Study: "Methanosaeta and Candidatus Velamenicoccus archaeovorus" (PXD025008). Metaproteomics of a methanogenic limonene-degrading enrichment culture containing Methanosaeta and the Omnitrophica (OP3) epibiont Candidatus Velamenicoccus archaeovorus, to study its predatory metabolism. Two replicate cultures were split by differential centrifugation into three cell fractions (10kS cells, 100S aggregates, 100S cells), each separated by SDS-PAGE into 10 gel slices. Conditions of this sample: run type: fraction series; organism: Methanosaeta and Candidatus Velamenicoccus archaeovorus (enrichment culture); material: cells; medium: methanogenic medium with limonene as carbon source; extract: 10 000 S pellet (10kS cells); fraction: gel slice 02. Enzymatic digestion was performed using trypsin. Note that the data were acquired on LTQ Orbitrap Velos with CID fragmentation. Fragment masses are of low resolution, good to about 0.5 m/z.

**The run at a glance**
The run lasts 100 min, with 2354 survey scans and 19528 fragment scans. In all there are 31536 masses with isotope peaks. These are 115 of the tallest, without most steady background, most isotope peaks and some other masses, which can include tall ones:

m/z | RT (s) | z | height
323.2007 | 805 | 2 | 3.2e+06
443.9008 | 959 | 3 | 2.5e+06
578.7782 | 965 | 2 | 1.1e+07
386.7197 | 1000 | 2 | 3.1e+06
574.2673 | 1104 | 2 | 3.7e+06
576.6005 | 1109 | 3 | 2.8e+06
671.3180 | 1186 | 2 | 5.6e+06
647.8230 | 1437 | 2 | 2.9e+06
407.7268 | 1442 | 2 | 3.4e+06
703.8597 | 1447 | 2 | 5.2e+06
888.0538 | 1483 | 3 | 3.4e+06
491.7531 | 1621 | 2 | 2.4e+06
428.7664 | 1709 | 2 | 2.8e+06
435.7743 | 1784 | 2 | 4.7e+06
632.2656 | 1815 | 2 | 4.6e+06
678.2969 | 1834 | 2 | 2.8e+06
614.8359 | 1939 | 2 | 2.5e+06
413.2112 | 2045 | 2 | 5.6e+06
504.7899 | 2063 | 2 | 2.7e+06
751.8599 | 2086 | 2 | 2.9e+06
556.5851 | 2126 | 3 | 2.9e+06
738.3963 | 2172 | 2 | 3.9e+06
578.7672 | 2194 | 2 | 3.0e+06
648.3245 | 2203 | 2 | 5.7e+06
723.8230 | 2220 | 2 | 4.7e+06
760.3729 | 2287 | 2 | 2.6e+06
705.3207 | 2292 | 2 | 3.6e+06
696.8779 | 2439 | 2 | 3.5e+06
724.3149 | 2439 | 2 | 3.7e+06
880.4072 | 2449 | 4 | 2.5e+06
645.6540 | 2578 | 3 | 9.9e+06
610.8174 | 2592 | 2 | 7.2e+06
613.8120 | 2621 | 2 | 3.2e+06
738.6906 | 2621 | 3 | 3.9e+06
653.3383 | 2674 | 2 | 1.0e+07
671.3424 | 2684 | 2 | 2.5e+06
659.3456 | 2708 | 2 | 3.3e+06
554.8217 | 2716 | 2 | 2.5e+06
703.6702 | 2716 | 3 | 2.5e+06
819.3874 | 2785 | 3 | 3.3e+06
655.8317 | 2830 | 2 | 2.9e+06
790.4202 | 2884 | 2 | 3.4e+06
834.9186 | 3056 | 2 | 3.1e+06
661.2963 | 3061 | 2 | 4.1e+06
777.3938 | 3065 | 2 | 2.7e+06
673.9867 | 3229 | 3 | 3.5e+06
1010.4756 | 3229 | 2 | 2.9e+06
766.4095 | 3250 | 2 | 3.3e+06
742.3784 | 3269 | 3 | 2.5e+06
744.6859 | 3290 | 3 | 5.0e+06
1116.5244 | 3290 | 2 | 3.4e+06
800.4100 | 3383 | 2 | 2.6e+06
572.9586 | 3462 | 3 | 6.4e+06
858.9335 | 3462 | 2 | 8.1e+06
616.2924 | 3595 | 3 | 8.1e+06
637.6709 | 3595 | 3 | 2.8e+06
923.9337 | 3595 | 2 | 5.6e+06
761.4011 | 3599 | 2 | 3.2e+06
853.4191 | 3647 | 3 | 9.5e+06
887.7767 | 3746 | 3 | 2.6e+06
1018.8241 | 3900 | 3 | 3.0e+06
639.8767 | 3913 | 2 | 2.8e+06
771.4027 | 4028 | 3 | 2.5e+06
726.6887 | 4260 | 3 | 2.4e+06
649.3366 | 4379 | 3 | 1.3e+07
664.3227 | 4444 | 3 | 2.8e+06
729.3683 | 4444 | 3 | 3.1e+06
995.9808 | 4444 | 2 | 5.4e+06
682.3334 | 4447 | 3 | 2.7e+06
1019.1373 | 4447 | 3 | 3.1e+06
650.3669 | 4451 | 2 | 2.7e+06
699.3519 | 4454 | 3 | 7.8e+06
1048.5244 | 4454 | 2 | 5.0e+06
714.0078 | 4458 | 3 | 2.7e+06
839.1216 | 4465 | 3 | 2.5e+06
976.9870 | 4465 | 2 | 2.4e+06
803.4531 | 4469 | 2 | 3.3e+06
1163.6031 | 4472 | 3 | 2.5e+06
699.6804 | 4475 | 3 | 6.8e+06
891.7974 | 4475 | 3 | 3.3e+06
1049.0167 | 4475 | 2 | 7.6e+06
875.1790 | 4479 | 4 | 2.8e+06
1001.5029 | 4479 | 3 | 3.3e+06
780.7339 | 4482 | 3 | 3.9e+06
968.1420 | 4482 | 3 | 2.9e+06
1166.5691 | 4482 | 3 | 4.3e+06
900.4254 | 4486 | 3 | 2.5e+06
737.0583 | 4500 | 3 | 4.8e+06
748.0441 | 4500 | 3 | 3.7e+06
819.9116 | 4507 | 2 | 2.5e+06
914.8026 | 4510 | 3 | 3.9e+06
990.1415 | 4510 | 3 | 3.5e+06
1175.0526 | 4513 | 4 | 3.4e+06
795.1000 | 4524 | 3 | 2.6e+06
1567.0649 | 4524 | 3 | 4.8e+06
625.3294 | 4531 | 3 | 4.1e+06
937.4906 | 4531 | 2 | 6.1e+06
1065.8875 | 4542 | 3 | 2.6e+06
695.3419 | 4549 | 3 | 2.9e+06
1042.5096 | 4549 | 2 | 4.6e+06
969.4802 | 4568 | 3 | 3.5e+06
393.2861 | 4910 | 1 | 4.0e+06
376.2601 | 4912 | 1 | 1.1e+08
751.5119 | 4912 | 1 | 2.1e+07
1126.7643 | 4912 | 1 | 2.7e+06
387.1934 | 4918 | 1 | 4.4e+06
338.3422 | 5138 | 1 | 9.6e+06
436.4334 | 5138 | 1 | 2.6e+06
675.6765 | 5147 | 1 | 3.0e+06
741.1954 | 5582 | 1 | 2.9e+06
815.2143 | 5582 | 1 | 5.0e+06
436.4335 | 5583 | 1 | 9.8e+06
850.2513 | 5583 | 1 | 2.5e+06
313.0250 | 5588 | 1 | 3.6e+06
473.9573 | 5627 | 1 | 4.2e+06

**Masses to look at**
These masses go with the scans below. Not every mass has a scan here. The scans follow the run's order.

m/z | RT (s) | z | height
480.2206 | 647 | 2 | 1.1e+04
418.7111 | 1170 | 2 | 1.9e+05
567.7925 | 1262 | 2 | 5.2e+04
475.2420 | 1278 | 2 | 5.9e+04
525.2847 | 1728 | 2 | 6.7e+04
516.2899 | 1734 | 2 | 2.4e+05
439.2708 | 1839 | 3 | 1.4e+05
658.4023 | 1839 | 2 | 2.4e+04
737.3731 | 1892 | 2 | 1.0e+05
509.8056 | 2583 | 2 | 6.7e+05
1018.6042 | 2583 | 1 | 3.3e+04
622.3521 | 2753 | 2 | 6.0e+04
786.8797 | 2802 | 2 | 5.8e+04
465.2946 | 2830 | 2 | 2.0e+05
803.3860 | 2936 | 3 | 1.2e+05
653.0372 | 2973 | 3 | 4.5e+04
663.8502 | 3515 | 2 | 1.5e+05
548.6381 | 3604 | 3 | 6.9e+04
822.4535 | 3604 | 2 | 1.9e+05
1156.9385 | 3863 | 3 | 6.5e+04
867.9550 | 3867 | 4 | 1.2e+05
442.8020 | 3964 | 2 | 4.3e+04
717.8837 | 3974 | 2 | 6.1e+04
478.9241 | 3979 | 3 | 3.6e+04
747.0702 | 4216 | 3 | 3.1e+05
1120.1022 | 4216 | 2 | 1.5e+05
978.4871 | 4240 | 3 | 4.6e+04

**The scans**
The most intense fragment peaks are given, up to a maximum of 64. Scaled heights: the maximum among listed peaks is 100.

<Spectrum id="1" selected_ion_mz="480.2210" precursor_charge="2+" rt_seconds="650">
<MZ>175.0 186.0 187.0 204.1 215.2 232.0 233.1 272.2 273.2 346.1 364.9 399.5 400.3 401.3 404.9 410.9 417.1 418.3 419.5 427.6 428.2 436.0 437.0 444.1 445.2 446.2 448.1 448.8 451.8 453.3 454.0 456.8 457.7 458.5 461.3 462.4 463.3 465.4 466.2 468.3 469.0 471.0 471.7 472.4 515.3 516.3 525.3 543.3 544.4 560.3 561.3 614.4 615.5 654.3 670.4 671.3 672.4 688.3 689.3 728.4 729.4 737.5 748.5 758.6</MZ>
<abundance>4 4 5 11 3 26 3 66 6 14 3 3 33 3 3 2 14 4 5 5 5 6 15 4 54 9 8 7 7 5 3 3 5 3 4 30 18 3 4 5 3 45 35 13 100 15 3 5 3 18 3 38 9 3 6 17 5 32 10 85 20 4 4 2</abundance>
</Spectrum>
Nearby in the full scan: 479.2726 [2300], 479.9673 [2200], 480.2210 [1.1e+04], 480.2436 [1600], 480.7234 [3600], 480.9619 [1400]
Hits:
* GC[+71.0371]NVDQPR (confidence 99%)
Fragment annotation:
204.1 → a(2)
232.0 → b(2)
272.2 → y(2)
346.1 → b(3)
400.3 → y(3)
401.3 → y(3) isotope
428.2 → b(4)-NH3
445.2 → b(4)
446.2 → b(4) isotope
471.0 → parent-H2O++
515.3 → y(4)
516.3 → y(4) isotope
543.3 → b(5)-NH3
560.3 → b(5)
561.3 → b(5) isotope
614.4 → y(5)
615.5 → y(5) isotope
670.4 → b(6)-H2O
671.3 → b(6)-NH3
672.4 → b(6)-NH3 isotope
688.3 → b(6)
689.3 → b(6) isotope
728.4 → y(6)
729.4 → y(6) isotope

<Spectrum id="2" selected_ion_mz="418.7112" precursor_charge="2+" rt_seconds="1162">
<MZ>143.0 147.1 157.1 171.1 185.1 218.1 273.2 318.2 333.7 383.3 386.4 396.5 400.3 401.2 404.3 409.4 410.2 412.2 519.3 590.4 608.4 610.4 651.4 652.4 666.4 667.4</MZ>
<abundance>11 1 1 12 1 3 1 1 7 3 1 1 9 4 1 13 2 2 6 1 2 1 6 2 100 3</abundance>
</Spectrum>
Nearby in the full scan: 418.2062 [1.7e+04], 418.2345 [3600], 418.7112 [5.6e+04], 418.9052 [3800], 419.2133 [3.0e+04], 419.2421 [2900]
Hits:
* AVFDQEK (confidence 99%)
Fragment annotation:
143.0 → a(2)
171.1 → b(2)
333.7 → y(5)++
383.3 → y(6)++
409.4 → parent-H2O++
519.3 → y(4)
666.4 → y(5)
667.4 → y(5) isotope

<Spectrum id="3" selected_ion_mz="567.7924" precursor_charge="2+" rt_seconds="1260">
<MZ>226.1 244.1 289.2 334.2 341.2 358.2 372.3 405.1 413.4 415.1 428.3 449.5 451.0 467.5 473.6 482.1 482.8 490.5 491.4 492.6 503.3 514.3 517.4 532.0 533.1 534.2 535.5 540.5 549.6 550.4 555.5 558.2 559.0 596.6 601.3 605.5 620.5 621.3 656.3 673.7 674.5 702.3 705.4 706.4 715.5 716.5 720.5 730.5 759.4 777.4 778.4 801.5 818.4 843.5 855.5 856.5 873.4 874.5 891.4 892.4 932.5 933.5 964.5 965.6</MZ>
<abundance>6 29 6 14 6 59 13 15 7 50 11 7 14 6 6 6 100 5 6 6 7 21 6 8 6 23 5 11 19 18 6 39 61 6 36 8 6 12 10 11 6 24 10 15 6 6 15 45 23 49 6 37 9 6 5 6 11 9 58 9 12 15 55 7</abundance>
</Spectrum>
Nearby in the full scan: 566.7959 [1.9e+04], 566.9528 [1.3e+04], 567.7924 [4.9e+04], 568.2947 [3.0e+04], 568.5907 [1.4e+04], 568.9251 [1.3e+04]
Hits:
* AVYAESVGNPK (confidence 99%)
Fragment annotation:
226.1 → y(2)-H2O
244.1 → y(2)
334.2 → b(3)
341.2 → y(3)-NH3
358.2 → y(3)
405.1 → b(4)
415.1 → y(4)
482.8 → y(9)++
514.3 → y(5)
534.2 → b(5)
559.0 → parent-H2O++
601.3 → y(6)
621.3 → b(6)
702.3 → b(7)-H2O
720.5 → b(7)
730.5 → y(7)
759.4 → b(8)-H2O
777.4 → b(8)
778.4 → b(8) isotope
801.5 → y(8)
873.4 → b(9)-H2O
891.4 → b(9)
892.4 → b(9) isotope
964.5 → y(9)
965.6 → y(9) isotope

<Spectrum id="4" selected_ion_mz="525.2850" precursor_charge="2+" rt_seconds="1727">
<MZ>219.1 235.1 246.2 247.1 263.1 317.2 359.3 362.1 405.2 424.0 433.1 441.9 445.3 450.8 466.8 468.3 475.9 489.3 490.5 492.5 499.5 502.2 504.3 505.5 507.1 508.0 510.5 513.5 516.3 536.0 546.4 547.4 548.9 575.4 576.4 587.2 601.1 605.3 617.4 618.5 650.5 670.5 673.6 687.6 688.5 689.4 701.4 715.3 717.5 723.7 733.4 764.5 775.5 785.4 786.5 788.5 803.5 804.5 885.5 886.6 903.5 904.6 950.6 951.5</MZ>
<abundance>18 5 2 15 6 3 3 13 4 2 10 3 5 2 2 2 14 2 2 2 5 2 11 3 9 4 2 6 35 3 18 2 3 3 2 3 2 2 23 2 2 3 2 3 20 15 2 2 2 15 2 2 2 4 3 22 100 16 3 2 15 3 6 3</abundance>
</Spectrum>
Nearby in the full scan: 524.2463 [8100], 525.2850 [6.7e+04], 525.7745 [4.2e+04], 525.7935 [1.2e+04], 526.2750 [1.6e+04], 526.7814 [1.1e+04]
Hits:
* VFDAATQAVK (confidence 99%)
Fragment annotation:
219.1 → a(2)
246.2 → y(2)
247.1 → b(2)
317.2 → y(3)
362.1 → b(3)
405.2 → a(4)
433.1 → b(4)
445.3 → y(4)
475.9 → y(9)++
504.3 → b(5)
505.5 → b(5) isotope
516.3 → parent-H2O++
546.4 → y(5)
547.4 → y(5) isotope
587.2 → b(6)-H2O
605.3 → b(6)
617.4 → y(6)
618.5 → y(6) isotope
688.5 → y(7)
715.3 → b(7)-H2O
733.4 → b(7)
785.4 → y(8)-H2O
803.5 → y(8)
804.5 → b(8)
885.5 → b(9)-H2O
886.6 → b(9)-H2O isotope
903.5 → b(9)
904.6 → b(9) isotope
950.6 → y(9)
951.5 → y(9) isotope

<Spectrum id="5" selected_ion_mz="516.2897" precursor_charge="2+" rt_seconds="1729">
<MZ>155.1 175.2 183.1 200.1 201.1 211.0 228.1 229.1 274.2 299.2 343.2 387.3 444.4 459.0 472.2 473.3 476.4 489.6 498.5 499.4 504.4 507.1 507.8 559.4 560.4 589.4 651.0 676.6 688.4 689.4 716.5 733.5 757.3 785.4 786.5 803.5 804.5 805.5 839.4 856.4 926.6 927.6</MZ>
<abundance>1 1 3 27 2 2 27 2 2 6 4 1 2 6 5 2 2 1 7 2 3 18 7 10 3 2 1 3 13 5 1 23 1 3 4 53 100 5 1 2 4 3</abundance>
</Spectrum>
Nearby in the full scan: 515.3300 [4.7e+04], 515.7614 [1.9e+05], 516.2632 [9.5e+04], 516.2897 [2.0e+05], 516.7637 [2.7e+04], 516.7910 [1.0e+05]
Hits:
* NIAGSIETVK (confidence 99%)
Fragment annotation:
200.1 → a(2)
211.0 → b(2)-NH3
228.1 → b(2)
299.2 → b(3)
476.4 → y(4)
507.1 → parent-H2O++
589.4 → y(5)
676.6 → y(6)
733.5 → y(7)
804.5 → y(8)
805.5 → y(8) isotope

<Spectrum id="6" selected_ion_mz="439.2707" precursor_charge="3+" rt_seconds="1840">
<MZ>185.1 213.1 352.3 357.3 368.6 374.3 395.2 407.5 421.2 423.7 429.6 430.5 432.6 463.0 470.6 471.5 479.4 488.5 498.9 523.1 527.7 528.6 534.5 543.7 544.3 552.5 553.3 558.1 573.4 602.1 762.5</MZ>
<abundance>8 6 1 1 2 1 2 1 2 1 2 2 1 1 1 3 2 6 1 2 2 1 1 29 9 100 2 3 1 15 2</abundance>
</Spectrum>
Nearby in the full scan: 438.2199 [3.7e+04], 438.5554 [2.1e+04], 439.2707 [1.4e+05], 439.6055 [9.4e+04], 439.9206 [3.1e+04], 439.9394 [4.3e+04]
Hits:
* LVQEVYVKPIK (confidence 99%)
Fragment annotation:
185.1 → a(2)
213.1 → b(2)
471.5 → b(8)-H2O++
488.5 → y(8)++
543.7 → y(9)-H2O++ or y(9)-NH3++
552.5 → y(9)++
602.1 → y(10)++

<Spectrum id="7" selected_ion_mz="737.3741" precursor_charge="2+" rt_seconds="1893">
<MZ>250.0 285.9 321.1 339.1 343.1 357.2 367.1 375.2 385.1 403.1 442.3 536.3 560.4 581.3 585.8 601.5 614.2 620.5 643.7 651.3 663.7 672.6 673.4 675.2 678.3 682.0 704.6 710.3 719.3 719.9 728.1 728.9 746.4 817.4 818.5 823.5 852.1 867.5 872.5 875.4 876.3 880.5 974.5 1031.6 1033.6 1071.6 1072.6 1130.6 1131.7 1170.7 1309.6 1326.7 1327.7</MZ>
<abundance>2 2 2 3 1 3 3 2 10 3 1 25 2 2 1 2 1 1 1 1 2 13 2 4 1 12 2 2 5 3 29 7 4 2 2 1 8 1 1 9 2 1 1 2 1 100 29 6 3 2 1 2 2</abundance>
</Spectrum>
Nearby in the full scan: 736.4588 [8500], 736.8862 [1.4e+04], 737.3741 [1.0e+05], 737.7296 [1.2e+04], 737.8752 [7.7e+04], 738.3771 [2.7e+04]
Hits:
* ESSVPVEADTQAIK (confidence 99%)
Fragment annotation:
285.9 → b(3)-H2O
375.2 → a(4)
385.1 → b(4)-H2O
403.1 → b(4)
536.3 → y(10)++
672.6 → y(13)++
675.2 → y(6)
710.3 → b(7)-H2O
746.4 → y(7)
875.4 → y(8)
876.3 → y(8) isotope
1071.6 → y(10)
1072.6 → y(10) isotope

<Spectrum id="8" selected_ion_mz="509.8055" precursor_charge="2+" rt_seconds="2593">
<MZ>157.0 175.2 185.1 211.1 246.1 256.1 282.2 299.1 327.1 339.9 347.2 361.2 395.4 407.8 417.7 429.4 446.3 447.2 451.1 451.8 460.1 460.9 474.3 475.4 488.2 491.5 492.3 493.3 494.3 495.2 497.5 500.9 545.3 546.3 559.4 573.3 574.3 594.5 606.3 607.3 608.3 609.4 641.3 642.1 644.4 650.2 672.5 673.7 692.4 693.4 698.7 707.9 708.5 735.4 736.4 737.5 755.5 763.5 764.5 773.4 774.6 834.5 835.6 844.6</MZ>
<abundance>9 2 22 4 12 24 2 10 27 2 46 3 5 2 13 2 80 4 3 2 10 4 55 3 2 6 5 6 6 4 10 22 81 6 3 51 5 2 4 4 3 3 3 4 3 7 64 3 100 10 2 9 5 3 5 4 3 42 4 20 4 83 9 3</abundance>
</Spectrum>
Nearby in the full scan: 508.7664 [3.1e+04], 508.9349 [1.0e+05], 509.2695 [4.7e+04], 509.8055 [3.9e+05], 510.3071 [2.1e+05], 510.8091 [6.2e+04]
Hits:
* ALAAFVVTAR (confidence 99%)
Fragment annotation:
157.0 → y(1)-H2O or a(2)
175.2 → y(1)
185.1 → b(2)
246.1 → y(2)
256.1 → b(3)
299.1 → a(4)
327.1 → b(4)
347.2 → y(3)
417.7 → y(8)++
446.3 → y(4)
447.2 → y(4) isotope
474.3 → b(5)
475.4 → b(5) isotope
500.9 → parent-H2O++
545.3 → y(5)
546.3 → y(5) isotope
573.3 → b(6)
574.3 → b(6) isotope
644.4 → a(7)
672.5 → b(7)
673.7 → b(7) isotope
692.4 → y(6)
693.4 → y(6) isotope
755.5 → b(8)-H2O
763.5 → y(7)
764.5 → y(7) isotope
773.4 → b(8)
774.6 → b(8) isotope
834.5 → y(8)
835.6 → y(8) isotope
844.6 → b(9)

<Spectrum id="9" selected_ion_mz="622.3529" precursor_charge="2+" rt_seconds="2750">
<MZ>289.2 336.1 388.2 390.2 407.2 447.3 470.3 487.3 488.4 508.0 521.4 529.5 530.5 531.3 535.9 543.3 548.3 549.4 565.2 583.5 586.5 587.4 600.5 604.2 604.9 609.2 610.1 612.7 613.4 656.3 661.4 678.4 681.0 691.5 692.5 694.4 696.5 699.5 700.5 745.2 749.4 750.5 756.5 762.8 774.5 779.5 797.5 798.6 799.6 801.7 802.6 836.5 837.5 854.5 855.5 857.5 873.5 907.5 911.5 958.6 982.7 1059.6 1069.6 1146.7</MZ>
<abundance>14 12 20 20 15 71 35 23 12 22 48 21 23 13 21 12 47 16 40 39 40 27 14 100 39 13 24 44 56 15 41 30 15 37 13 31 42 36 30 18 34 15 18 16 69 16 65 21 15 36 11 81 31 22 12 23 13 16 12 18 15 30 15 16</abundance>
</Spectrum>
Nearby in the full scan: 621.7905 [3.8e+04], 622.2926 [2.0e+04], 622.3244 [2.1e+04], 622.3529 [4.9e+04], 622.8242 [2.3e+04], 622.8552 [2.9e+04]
Hits:
* AADLVLITGGASR (confidence 99%)
Fragment annotation:
390.2 → y(4)
447.3 → y(5)
470.3 → b(5)
548.3 → y(6)
549.4 → y(6) isotope
583.5 → b(6)
613.4 → parent-H2O++
661.4 → y(7)
678.4 → b(7)-H2O
696.5 → b(7)
756.5 → y(8)-H2O
774.5 → y(8)
779.5 → b(8)-H2O
797.5 → b(8)
798.6 → b(8) isotope
854.5 → b(9)
873.5 → y(9)
911.5 → b(10)
982.7 → b(11)
1069.6 → b(12)

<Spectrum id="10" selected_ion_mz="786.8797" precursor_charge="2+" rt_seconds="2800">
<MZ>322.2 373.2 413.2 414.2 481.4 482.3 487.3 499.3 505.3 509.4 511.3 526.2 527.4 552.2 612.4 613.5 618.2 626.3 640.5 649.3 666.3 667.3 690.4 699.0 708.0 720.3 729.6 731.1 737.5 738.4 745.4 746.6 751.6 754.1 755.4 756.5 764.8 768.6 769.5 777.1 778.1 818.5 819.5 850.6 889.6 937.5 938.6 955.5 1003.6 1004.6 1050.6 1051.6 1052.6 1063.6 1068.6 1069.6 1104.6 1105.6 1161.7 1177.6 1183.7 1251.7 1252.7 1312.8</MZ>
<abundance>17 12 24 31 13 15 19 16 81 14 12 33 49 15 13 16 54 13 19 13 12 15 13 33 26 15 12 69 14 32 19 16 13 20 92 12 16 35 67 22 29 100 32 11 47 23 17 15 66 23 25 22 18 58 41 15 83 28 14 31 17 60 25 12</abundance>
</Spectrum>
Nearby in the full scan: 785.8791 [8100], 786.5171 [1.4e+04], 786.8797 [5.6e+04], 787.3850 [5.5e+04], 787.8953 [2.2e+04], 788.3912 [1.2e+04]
Hits:
* TGYFTNASLIDENK (confidence 99%)
Fragment annotation:
322.2 → b(3)
373.2 → y(3)-NH3
505.3 → y(4)
552.2 → b(5)-H2O
626.3 → y(11)++
666.3 → b(6)-H2O
667.3 → b(6)-NH3
708.0 → y(12)++
737.5 → b(7)-H2O
738.4 → b(7)-NH3
755.4 → b(7)
756.5 → b(7) isotope
778.1 → parent-H2O++
818.5 → y(7)
819.5 → y(7) isotope
889.6 → y(8)
937.5 → b(9)-H2O
938.6 → b(9)-H2O isotope
955.5 → b(9)
1003.6 → y(9)
1004.6 → y(9) isotope
1050.6 → b(10)-H2O
1068.6 → b(10)
1069.6 → b(10) isotope
1104.6 → y(10)
1105.6 → y(10) isotope
1183.7 → b(11)
1251.7 → y(11)
1252.7 → y(11) isotope

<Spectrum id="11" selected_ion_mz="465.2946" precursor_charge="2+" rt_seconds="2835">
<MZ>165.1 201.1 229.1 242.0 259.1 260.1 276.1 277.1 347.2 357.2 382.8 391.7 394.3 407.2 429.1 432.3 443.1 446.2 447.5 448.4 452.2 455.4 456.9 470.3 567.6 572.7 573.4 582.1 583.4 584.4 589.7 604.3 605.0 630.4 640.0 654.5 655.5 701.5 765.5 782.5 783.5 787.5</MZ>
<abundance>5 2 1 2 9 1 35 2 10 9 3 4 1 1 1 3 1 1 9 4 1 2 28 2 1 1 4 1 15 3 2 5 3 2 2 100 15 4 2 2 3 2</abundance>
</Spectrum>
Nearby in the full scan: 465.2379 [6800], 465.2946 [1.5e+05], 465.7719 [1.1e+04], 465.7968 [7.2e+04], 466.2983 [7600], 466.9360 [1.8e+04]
Hits:
* FQAILPIK (confidence 99%)
Fragment annotation:
259.1 → b(2)-NH3
276.1 → b(2)
347.2 → b(3)
357.2 → y(3)
391.7 → y(7)++
432.3 → a(4)
573.4 → b(5)
583.4 → y(5)
584.4 → y(5) isotope
654.5 → y(6)
655.5 → y(6) isotope
783.5 → b(7)

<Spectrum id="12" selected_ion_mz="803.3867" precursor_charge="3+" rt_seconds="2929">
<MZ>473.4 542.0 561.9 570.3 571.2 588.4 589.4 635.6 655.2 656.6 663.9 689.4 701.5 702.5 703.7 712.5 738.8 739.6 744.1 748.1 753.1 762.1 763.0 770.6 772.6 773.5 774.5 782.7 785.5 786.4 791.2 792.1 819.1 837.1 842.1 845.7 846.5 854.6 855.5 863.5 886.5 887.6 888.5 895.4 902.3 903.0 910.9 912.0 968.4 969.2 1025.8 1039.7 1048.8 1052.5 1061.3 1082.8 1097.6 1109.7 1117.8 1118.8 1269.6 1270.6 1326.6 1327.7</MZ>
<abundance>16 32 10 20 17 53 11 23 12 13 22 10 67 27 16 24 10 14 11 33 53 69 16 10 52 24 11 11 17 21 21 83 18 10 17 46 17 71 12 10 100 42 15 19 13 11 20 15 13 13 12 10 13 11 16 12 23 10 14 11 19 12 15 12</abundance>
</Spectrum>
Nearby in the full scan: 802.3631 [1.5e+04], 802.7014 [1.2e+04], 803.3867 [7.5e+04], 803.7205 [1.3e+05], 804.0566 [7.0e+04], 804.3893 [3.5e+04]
Hits:
* VGGVQEHTSSDGDGPVNALDNALR (confidence 99%)
Fragment annotation:
473.4 → y(4)
542.0 → y(10)++
588.4 → y(5)
589.4 → y(5) isotope
635.6 → b(13)++
656.6 → y(13)++
663.9 → b(14)++
689.4 → b(7)-H2O
701.5 → y(6)
702.5 → y(6) isotope
712.5 → b(15)++
753.1 → b(16)-H2O++
762.1 → b(16)++
772.6 → y(7)
773.5 → y(7) isotope
792.1 → y(16)-H2O++
819.1 → b(17)++
854.6 → b(18)++
886.5 → y(8)
887.6 → y(8) isotope
895.4 → b(9)
910.9 → b(19)++ or y(18)-H2O++
1025.8 → b(21)++
1048.8 → y(20)++
1061.3 → b(22)++
1082.8 → y(10)
1097.6 → b(11)
1117.8 → b(23)++ or y(22)-H2O++
1269.6 → b(13)
1270.6 → b(13) isotope
1326.6 → b(14)
1327.7 → b(14) isotope

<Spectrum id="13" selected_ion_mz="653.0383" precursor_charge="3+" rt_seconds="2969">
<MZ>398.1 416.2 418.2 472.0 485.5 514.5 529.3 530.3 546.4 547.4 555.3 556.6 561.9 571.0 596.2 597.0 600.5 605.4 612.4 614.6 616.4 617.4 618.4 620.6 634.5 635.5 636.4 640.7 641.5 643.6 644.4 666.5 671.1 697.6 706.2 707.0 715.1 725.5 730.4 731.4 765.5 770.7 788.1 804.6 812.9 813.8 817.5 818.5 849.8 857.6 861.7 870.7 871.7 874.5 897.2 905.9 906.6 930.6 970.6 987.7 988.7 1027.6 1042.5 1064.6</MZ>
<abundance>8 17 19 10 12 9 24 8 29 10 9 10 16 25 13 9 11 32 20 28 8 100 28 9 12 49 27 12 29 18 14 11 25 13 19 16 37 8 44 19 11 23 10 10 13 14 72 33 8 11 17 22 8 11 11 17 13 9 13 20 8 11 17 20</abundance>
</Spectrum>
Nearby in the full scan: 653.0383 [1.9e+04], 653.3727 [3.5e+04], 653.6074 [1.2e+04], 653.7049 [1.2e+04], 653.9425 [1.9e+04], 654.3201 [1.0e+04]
Hits:
* IKDTAPSSGLGLSIAQSIAK (confidence 99%)
Fragment annotation:
418.2 → y(4)
514.5 → b(11)++
529.3 → b(5)
530.3 → b(5) isotope
546.4 → y(5)
547.4 → y(5) isotope
605.4 → b(13)-H2O++
617.4 → y(6)
618.4 → y(6) isotope
666.5 → y(14)++
671.1 → b(14)++
715.1 → y(15)++
730.4 → y(7)
731.4 → y(7) isotope
770.7 → b(16)++
817.5 → y(8)
818.5 → y(8) isotope
870.7 → b(18)++
930.6 → y(9)
970.6 → b(10)
987.7 → y(10)
988.7 → y(10) isotope
1027.6 → b(11)

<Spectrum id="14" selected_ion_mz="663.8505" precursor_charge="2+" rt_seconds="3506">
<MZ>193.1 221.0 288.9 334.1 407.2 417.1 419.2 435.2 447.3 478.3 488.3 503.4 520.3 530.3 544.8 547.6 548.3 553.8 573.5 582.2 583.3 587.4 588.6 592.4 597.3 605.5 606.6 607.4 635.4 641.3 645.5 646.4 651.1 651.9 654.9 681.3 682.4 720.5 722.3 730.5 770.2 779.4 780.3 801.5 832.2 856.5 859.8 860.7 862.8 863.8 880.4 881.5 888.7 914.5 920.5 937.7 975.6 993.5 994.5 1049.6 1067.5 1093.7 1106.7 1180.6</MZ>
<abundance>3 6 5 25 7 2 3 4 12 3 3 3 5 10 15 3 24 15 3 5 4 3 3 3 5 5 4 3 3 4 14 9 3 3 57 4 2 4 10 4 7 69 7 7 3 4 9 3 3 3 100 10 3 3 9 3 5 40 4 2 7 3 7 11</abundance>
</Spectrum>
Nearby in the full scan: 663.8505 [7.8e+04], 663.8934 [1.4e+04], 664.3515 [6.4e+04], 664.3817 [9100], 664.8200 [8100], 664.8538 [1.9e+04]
Hits:
* GYLLTGDEAFLK (confidence 99%)
Fragment annotation:
193.1 → a(2)
221.0 → b(2)
334.1 → b(3)
407.2 → y(3)
419.2 → a(4)
447.3 → b(4)
478.3 → y(4)
520.3 → a(5)
530.3 → b(5)-H2O
544.8 → y(10)-H2O++
548.3 → b(5)
553.8 → y(10)++
607.4 → y(5)
635.4 → y(11)++
654.9 → parent-H2O++
722.3 → y(6)
779.4 → y(7)
780.3 → y(7) isotope
880.4 → y(8)
881.5 → y(8) isotope
920.5 → b(9)
993.5 → y(9)
994.5 → y(9) isotope
1067.5 → b(10)
1106.7 → y(10)
1180.6 → b(11)

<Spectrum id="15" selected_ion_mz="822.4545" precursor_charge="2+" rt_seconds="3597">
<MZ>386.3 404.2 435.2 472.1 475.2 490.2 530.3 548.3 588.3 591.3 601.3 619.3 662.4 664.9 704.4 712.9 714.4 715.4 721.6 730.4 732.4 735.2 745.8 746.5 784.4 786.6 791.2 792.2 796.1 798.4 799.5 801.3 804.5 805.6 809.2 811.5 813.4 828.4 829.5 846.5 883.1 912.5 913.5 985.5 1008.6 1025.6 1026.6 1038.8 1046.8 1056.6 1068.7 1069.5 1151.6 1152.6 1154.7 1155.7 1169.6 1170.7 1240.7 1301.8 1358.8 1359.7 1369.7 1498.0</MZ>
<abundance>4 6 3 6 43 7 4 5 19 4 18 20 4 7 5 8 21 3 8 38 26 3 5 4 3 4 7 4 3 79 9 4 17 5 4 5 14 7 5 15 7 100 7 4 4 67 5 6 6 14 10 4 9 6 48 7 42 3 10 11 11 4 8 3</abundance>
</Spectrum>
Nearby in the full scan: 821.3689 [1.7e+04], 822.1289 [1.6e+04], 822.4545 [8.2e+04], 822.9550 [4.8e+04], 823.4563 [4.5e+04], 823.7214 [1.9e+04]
Hits:
* ALTGFEINPIIAEQK (confidence 99%)
Fragment annotation:
386.3 → y(3)-H2O
404.2 → y(3)
475.2 → y(4)
490.2 → b(5)
588.3 → y(5)
591.3 → a(6)
601.3 → b(6)-H2O
619.3 → b(6)
704.4 → a(7)
714.4 → b(7)-H2O
721.6 → y(13)-H2O++
730.4 → y(13)++
732.4 → b(7)
798.4 → y(7)
799.5 → y(7) isotope
813.4 → parent-H2O++
828.4 → b(8)-H2O
846.5 → b(8)
912.5 → y(8)
913.5 → y(8) isotope
1008.6 → y(9)-NH3
1025.6 → y(9)
1026.6 → y(9) isotope
1056.6 → b(10)
1151.6 → b(11)-H2O
1154.7 → y(10)
1155.7 → y(10) isotope
1169.6 → b(11)
1170.7 → b(11) isotope
1240.7 → b(12)
1301.8 → y(11)
1358.8 → y(12)
1359.7 → y(12) isotope
1369.7 → b(13)

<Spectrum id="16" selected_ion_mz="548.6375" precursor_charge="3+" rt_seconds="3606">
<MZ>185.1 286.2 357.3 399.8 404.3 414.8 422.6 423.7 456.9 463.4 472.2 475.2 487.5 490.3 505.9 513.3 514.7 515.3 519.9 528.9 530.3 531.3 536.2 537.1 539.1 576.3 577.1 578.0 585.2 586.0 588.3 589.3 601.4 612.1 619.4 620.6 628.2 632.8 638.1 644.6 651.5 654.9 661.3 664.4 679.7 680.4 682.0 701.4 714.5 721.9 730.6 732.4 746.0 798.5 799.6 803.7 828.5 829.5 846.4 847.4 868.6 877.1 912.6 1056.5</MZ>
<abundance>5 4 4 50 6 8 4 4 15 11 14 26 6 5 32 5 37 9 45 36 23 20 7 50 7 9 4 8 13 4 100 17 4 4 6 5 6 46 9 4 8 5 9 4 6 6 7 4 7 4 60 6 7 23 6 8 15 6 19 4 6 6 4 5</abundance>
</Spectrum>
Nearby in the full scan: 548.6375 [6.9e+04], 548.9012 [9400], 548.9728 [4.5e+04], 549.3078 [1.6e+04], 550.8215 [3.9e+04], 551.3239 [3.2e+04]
Same neutral mass as scan 15, at another charge and at about the same time. Recurring here: scan 15's b(8), b(10), y(3), y(4), y(5), y(7), y(8) and y(13)++.
Hits:
* ALTGFEINPIIAEQK (confidence 99%)
Fragment annotation:
185.1 → b(2)
286.2 → b(3)
399.8 → y(7)++
404.3 → y(3)
456.9 → y(8)++
463.4 → b(9)-H2O++
472.2 → b(9)++ or b(5)-H2O
475.2 → y(4)
490.3 → b(5)
513.3 → y(9)++
519.9 → b(10)-H2O++
528.9 → b(10)++
576.3 → b(11)-H2O++
578.0 → y(10)++
585.2 → b(11)++
588.3 → y(5)
589.3 → y(5) isotope
601.4 → b(6)-H2O
619.4 → b(6)
651.5 → y(11)++
701.4 → y(6)
730.6 → y(13)++
732.4 → b(7)
798.5 → y(7)
799.6 → y(7) isotope
828.5 → b(8)-H2O
846.4 → b(8)
847.4 → b(8) isotope
912.6 → y(8)
1056.5 → b(10)

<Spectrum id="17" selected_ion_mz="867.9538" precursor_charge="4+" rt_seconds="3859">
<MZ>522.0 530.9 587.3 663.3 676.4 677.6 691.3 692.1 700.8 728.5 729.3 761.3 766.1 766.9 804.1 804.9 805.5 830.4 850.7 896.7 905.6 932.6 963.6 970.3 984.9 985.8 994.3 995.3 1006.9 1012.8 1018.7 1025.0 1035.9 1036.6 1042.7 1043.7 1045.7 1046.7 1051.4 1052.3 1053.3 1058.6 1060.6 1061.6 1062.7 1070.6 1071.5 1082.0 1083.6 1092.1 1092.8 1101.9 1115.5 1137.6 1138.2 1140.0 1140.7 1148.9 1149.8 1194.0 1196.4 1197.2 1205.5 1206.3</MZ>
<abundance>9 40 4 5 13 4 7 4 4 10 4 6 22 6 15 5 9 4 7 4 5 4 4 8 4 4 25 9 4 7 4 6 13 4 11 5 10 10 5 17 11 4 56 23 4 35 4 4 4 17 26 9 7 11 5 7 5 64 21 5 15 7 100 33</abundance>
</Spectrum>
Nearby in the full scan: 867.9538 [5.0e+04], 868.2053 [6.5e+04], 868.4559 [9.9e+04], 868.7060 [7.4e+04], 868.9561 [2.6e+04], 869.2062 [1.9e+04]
Hits:
* IIGIDLGTSNSAASVMEGNRPVIIPSAEGTTVGGGK (confidence 90%)
Fragment annotation:
530.9 → y(12)++
676.4 → y(8)
677.6 → y(8) isotope
805.5 → y(9)
905.6 → y(19)++
963.6 → y(11)
970.3 → y(20)++
994.3 → b(20)++
1035.9 → y(21)++
1042.7 → b(21)++ or y(12)-H2O
1060.6 → y(12)
1061.6 → y(12) isotope
1092.1 → b(22)++
1148.9 → b(23)++
1196.4 → b(24)-H2O++
1205.5 → b(24)++

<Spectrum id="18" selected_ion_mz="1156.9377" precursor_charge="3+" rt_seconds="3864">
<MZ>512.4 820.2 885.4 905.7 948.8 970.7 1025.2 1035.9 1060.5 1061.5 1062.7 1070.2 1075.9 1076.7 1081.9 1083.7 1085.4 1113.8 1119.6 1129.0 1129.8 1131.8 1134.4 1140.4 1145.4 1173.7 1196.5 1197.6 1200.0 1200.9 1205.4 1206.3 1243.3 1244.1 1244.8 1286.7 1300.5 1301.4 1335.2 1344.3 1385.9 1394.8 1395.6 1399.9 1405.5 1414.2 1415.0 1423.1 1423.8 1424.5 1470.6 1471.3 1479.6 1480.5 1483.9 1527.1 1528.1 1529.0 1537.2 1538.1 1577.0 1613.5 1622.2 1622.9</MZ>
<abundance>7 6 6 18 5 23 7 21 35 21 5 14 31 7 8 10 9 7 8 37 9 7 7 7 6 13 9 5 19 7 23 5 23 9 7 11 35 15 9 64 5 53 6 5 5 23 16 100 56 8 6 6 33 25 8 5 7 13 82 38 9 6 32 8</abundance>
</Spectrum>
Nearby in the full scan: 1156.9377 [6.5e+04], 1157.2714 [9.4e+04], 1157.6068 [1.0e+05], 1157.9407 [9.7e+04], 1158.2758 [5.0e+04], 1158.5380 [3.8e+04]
The same neutral mass as scan 17, at another charge and at about the same time. Recurring here: that scan's b(24)++, y(12), y(19)++ and y(21)++.
Hits:
* IIGIDLGTSNSAASVMEGNRPVIIPSAEGTTVGGGK (confidence 90%)
Fragment annotation:
512.4 → b(5)
820.2 → y(17)++
905.7 → y(19)++
1035.9 → y(21)++
1060.5 → y(12)
1061.5 → y(12) isotope
1081.9 → y(34)+++
1085.4 → y(22)++
1119.6 → y(35)+++ or y(23)-H2O++
1129.0 → y(23)++
1173.7 → y(13)
1200.0 → y(25)++
1205.4 → b(24)++
1243.3 → y(26)++
1244.8 → b(25)-H2O++
1286.7 → y(14)
1300.5 → b(14) or y(27)++
1335.2 → y(28)-NH3++ or y(28)-H2O++
1399.9 → b(15)
1423.1 → y(30)++
1479.6 → y(31)++
1527.1 → b(31)++
1537.2 → y(32)++
1622.2 → y(34)++

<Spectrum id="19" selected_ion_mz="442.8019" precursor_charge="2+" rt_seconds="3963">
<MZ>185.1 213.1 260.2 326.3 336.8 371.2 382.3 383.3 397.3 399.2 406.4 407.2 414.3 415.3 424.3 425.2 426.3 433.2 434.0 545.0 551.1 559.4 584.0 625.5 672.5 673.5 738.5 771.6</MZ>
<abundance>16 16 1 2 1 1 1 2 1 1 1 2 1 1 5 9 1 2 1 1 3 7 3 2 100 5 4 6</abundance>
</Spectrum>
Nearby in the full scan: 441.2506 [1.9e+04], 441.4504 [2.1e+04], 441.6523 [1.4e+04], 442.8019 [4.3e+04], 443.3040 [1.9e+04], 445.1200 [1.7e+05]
Hits:
* IVLWLLK (confidence 99%)
Fragment annotation:
185.1 → a(2)
213.1 → b(2)
559.4 → y(4)
625.5 → b(5)
672.5 → y(5)
673.5 → y(5) isotope
738.5 → b(6)
771.6 → y(6)

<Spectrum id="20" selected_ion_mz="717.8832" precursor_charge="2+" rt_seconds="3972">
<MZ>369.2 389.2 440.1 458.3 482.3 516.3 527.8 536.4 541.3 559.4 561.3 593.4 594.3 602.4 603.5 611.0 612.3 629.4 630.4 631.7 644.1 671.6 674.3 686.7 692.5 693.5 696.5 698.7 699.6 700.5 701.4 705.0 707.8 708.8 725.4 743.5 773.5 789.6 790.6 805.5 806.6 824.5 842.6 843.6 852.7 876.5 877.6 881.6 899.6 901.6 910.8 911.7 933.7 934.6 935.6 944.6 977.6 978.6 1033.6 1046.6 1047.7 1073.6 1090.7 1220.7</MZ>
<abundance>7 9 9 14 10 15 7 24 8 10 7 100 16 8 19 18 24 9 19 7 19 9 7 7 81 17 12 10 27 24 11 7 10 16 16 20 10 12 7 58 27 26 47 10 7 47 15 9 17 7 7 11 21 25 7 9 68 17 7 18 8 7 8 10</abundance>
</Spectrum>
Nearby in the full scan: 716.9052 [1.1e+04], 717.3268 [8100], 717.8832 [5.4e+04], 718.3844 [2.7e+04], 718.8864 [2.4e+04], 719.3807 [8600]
Hits:
* ATGDITAIVGFVDR (confidence 99%)
Fragment annotation:
389.2 → y(3)
458.3 → b(5)
536.4 → y(4)
541.3 → b(6)-H2O
559.4 → b(6)
593.4 → y(5)
594.3 → y(5) isotope
602.4 → a(7)
603.5 → y(11)++
612.3 → b(7)-H2O
630.4 → b(7)
674.3 → y(6)-H2O
692.5 → y(6)
693.5 → y(6) isotope
725.4 → b(8)-H2O
743.5 → b(8)
805.5 → y(7)
806.6 → y(7) isotope
824.5 → b(9)-H2O
842.6 → b(9)
843.6 → b(9) isotope
876.5 → y(8)
877.6 → y(8) isotope
881.6 → b(10)-H2O
899.6 → b(10)
977.6 → y(9)
978.6 → y(9) isotope
1046.6 → b(11)
1047.7 → b(11) isotope
1073.6 → y(10)-NH3
1090.7 → y(10)

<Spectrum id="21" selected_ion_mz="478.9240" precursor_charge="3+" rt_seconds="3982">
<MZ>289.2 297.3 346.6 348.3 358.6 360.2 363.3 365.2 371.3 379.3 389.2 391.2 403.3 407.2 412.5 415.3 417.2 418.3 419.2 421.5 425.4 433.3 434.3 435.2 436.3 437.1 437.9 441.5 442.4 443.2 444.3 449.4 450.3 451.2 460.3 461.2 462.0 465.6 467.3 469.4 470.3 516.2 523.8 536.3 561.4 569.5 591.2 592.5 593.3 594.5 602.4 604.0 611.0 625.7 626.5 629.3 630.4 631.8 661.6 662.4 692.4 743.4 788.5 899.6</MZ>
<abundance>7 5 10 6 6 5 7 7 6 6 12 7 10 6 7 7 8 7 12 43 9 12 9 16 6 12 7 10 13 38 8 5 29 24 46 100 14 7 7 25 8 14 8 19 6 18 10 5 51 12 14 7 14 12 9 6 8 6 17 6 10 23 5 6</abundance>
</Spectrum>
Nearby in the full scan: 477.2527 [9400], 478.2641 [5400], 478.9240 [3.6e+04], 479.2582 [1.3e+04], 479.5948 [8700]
The same neutral mass as scan 20, at another charge and at about the same time. Shared peaks include that scan's b(7), b(8), b(10), y(3), y(4), y(5) and y(6).
Hits:
* ATGDITAIVGFVDR (confidence 90%)
Fragment annotation:
371.3 → y(3)-H2O
389.2 → y(3)
403.3 → y(7)++
421.5 → b(9)++
441.5 → b(10)-H2O++
450.3 → b(10)++
523.8 → b(11)++
536.3 → y(4)
593.3 → y(5)
594.5 → y(5) isotope
630.4 → b(7)
631.8 → y(12)++
692.4 → y(6)
743.4 → b(8)
899.6 → b(10)

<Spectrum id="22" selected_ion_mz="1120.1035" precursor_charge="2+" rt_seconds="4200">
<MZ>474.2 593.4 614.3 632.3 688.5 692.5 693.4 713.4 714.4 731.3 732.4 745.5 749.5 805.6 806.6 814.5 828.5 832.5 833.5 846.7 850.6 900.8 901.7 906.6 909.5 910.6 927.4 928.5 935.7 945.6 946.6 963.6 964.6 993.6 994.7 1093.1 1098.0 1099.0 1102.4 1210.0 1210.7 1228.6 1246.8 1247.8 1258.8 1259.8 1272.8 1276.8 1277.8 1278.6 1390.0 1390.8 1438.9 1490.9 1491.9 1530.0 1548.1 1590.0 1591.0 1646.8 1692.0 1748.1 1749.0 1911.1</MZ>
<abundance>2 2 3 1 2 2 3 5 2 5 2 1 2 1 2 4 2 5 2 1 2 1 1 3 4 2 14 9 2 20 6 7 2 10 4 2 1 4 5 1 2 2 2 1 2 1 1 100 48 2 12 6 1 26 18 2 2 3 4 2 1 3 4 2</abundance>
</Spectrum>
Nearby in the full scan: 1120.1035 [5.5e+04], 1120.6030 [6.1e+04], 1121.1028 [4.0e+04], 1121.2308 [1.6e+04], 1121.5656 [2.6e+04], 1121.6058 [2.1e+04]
Hits:
* SFSGIGTVTLPSVSTIVYTGPR (confidence 99%)
Fragment annotation:
593.4 → y(5)
632.3 → b(7)-H2O
692.5 → y(6)
731.3 → b(8)-H2O
749.5 → b(8)
832.5 → b(9)-H2O
833.5 → b(9)-H2O isotope
906.6 → y(8)
945.6 → b(10)-H2O
963.6 → b(10)
964.6 → b(10) isotope
993.6 → y(9)
994.7 → y(9) isotope
1258.8 → y(12)-H2O
1276.8 → y(12)
1277.8 → y(12) isotope
1390.0 → y(13)
1390.8 → y(13) isotope
1490.9 → y(14)
1491.9 → y(14) isotope
1548.1 → b(16)
1590.0 → y(15)
1748.1 → y(17)
1749.0 → y(17) isotope
1911.1 → b(19)

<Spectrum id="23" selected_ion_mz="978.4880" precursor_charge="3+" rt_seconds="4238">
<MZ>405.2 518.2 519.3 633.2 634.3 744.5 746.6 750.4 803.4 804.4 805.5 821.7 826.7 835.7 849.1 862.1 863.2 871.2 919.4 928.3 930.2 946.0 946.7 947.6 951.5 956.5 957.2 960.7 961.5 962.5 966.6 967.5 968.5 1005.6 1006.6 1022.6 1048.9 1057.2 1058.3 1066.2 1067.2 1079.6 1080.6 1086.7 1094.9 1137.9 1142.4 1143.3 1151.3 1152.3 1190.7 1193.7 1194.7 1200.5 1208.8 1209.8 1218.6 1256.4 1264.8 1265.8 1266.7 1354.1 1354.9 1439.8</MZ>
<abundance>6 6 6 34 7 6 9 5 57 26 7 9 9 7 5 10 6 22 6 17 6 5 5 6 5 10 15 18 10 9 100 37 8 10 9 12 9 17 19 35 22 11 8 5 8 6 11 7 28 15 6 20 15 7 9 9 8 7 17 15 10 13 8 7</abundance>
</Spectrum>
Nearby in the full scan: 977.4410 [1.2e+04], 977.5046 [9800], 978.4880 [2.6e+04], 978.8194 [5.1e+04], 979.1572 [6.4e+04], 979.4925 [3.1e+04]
Hits:
* QVYFFHVTPVSGSGYANLYGIDITER (confidence 99%)
Fragment annotation:
405.2 → y(3)
518.2 → y(4)
633.2 → y(5)
634.3 → y(5) isotope
746.6 → y(6)
803.4 → y(7)
826.7 → b(15)-H2O++
835.7 → b(15)++
862.1 → b(16)-H2O++
871.2 → b(16)++
928.3 → b(17)++
947.6 → y(18)-H2O++
956.5 → y(18)++
966.6 → y(8)
967.5 → y(8) isotope
1005.6 → b(8)-NH3
1022.6 → b(8)
1066.2 → b(19)++
1079.6 → y(9)
1080.6 → y(9) isotope
1094.9 → b(20)++
1142.4 → b(21)-H2O++
1151.3 → b(21)++
1193.7 → y(10)
1194.7 → y(10) isotope
1208.8 → b(22)++
1218.6 → b(10)
1256.4 → b(23)-H2O++
1264.8 → y(11)
1265.8 → y(11) isotope
1354.1 → y(24)++

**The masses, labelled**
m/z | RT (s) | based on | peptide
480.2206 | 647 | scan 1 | GC[+71.0371]NVDQPR
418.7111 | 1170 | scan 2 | AVFDQEK
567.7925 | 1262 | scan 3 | AVYAESVGNPK
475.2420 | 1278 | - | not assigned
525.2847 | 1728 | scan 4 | VFDAATQAVK
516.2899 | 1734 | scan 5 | NIAGSIETVK
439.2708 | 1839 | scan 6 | LVQEVYVKPIK
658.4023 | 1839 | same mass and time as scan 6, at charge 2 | LVQEVYVKPIK
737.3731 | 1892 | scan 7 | ESSVPVEADTQAIK
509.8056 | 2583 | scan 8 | ALAAFVVTAR
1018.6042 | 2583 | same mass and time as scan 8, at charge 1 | ALAAFVVTAR
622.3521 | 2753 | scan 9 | AADLVLITGGASR
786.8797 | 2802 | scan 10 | TGYFTNASLIDENK
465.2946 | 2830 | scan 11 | FQAILPIK
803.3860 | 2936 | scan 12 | VGGVQEHTSSDGDGPVNALDNALR
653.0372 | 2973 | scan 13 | IKDTAPSSGLGLSIAQSIAK
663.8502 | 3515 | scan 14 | GYLLTGDEAFLK
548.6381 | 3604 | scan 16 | ALTGFEINPIIAEQK
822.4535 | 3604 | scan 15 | ALTGFEINPIIAEQK
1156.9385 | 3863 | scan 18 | IIGIDLGTSNSAASVMEGNRPVIIPSAEGTTVGGGK
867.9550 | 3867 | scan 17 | IIGIDLGTSNSAASVMEGNRPVIIPSAEGTTVGGGK
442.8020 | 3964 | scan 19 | IVLWLLK
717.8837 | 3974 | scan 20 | ATGDITAIVGFVDR
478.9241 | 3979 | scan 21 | ATGDITAIVGFVDR
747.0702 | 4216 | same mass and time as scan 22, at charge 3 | SFSGIGTVTLPSVSTIVYTGPR
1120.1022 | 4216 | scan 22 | SFSGIGTVTLPSVSTIVYTGPR
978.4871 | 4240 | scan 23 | QVYFFHVTPVSGSGYANLYGIDITER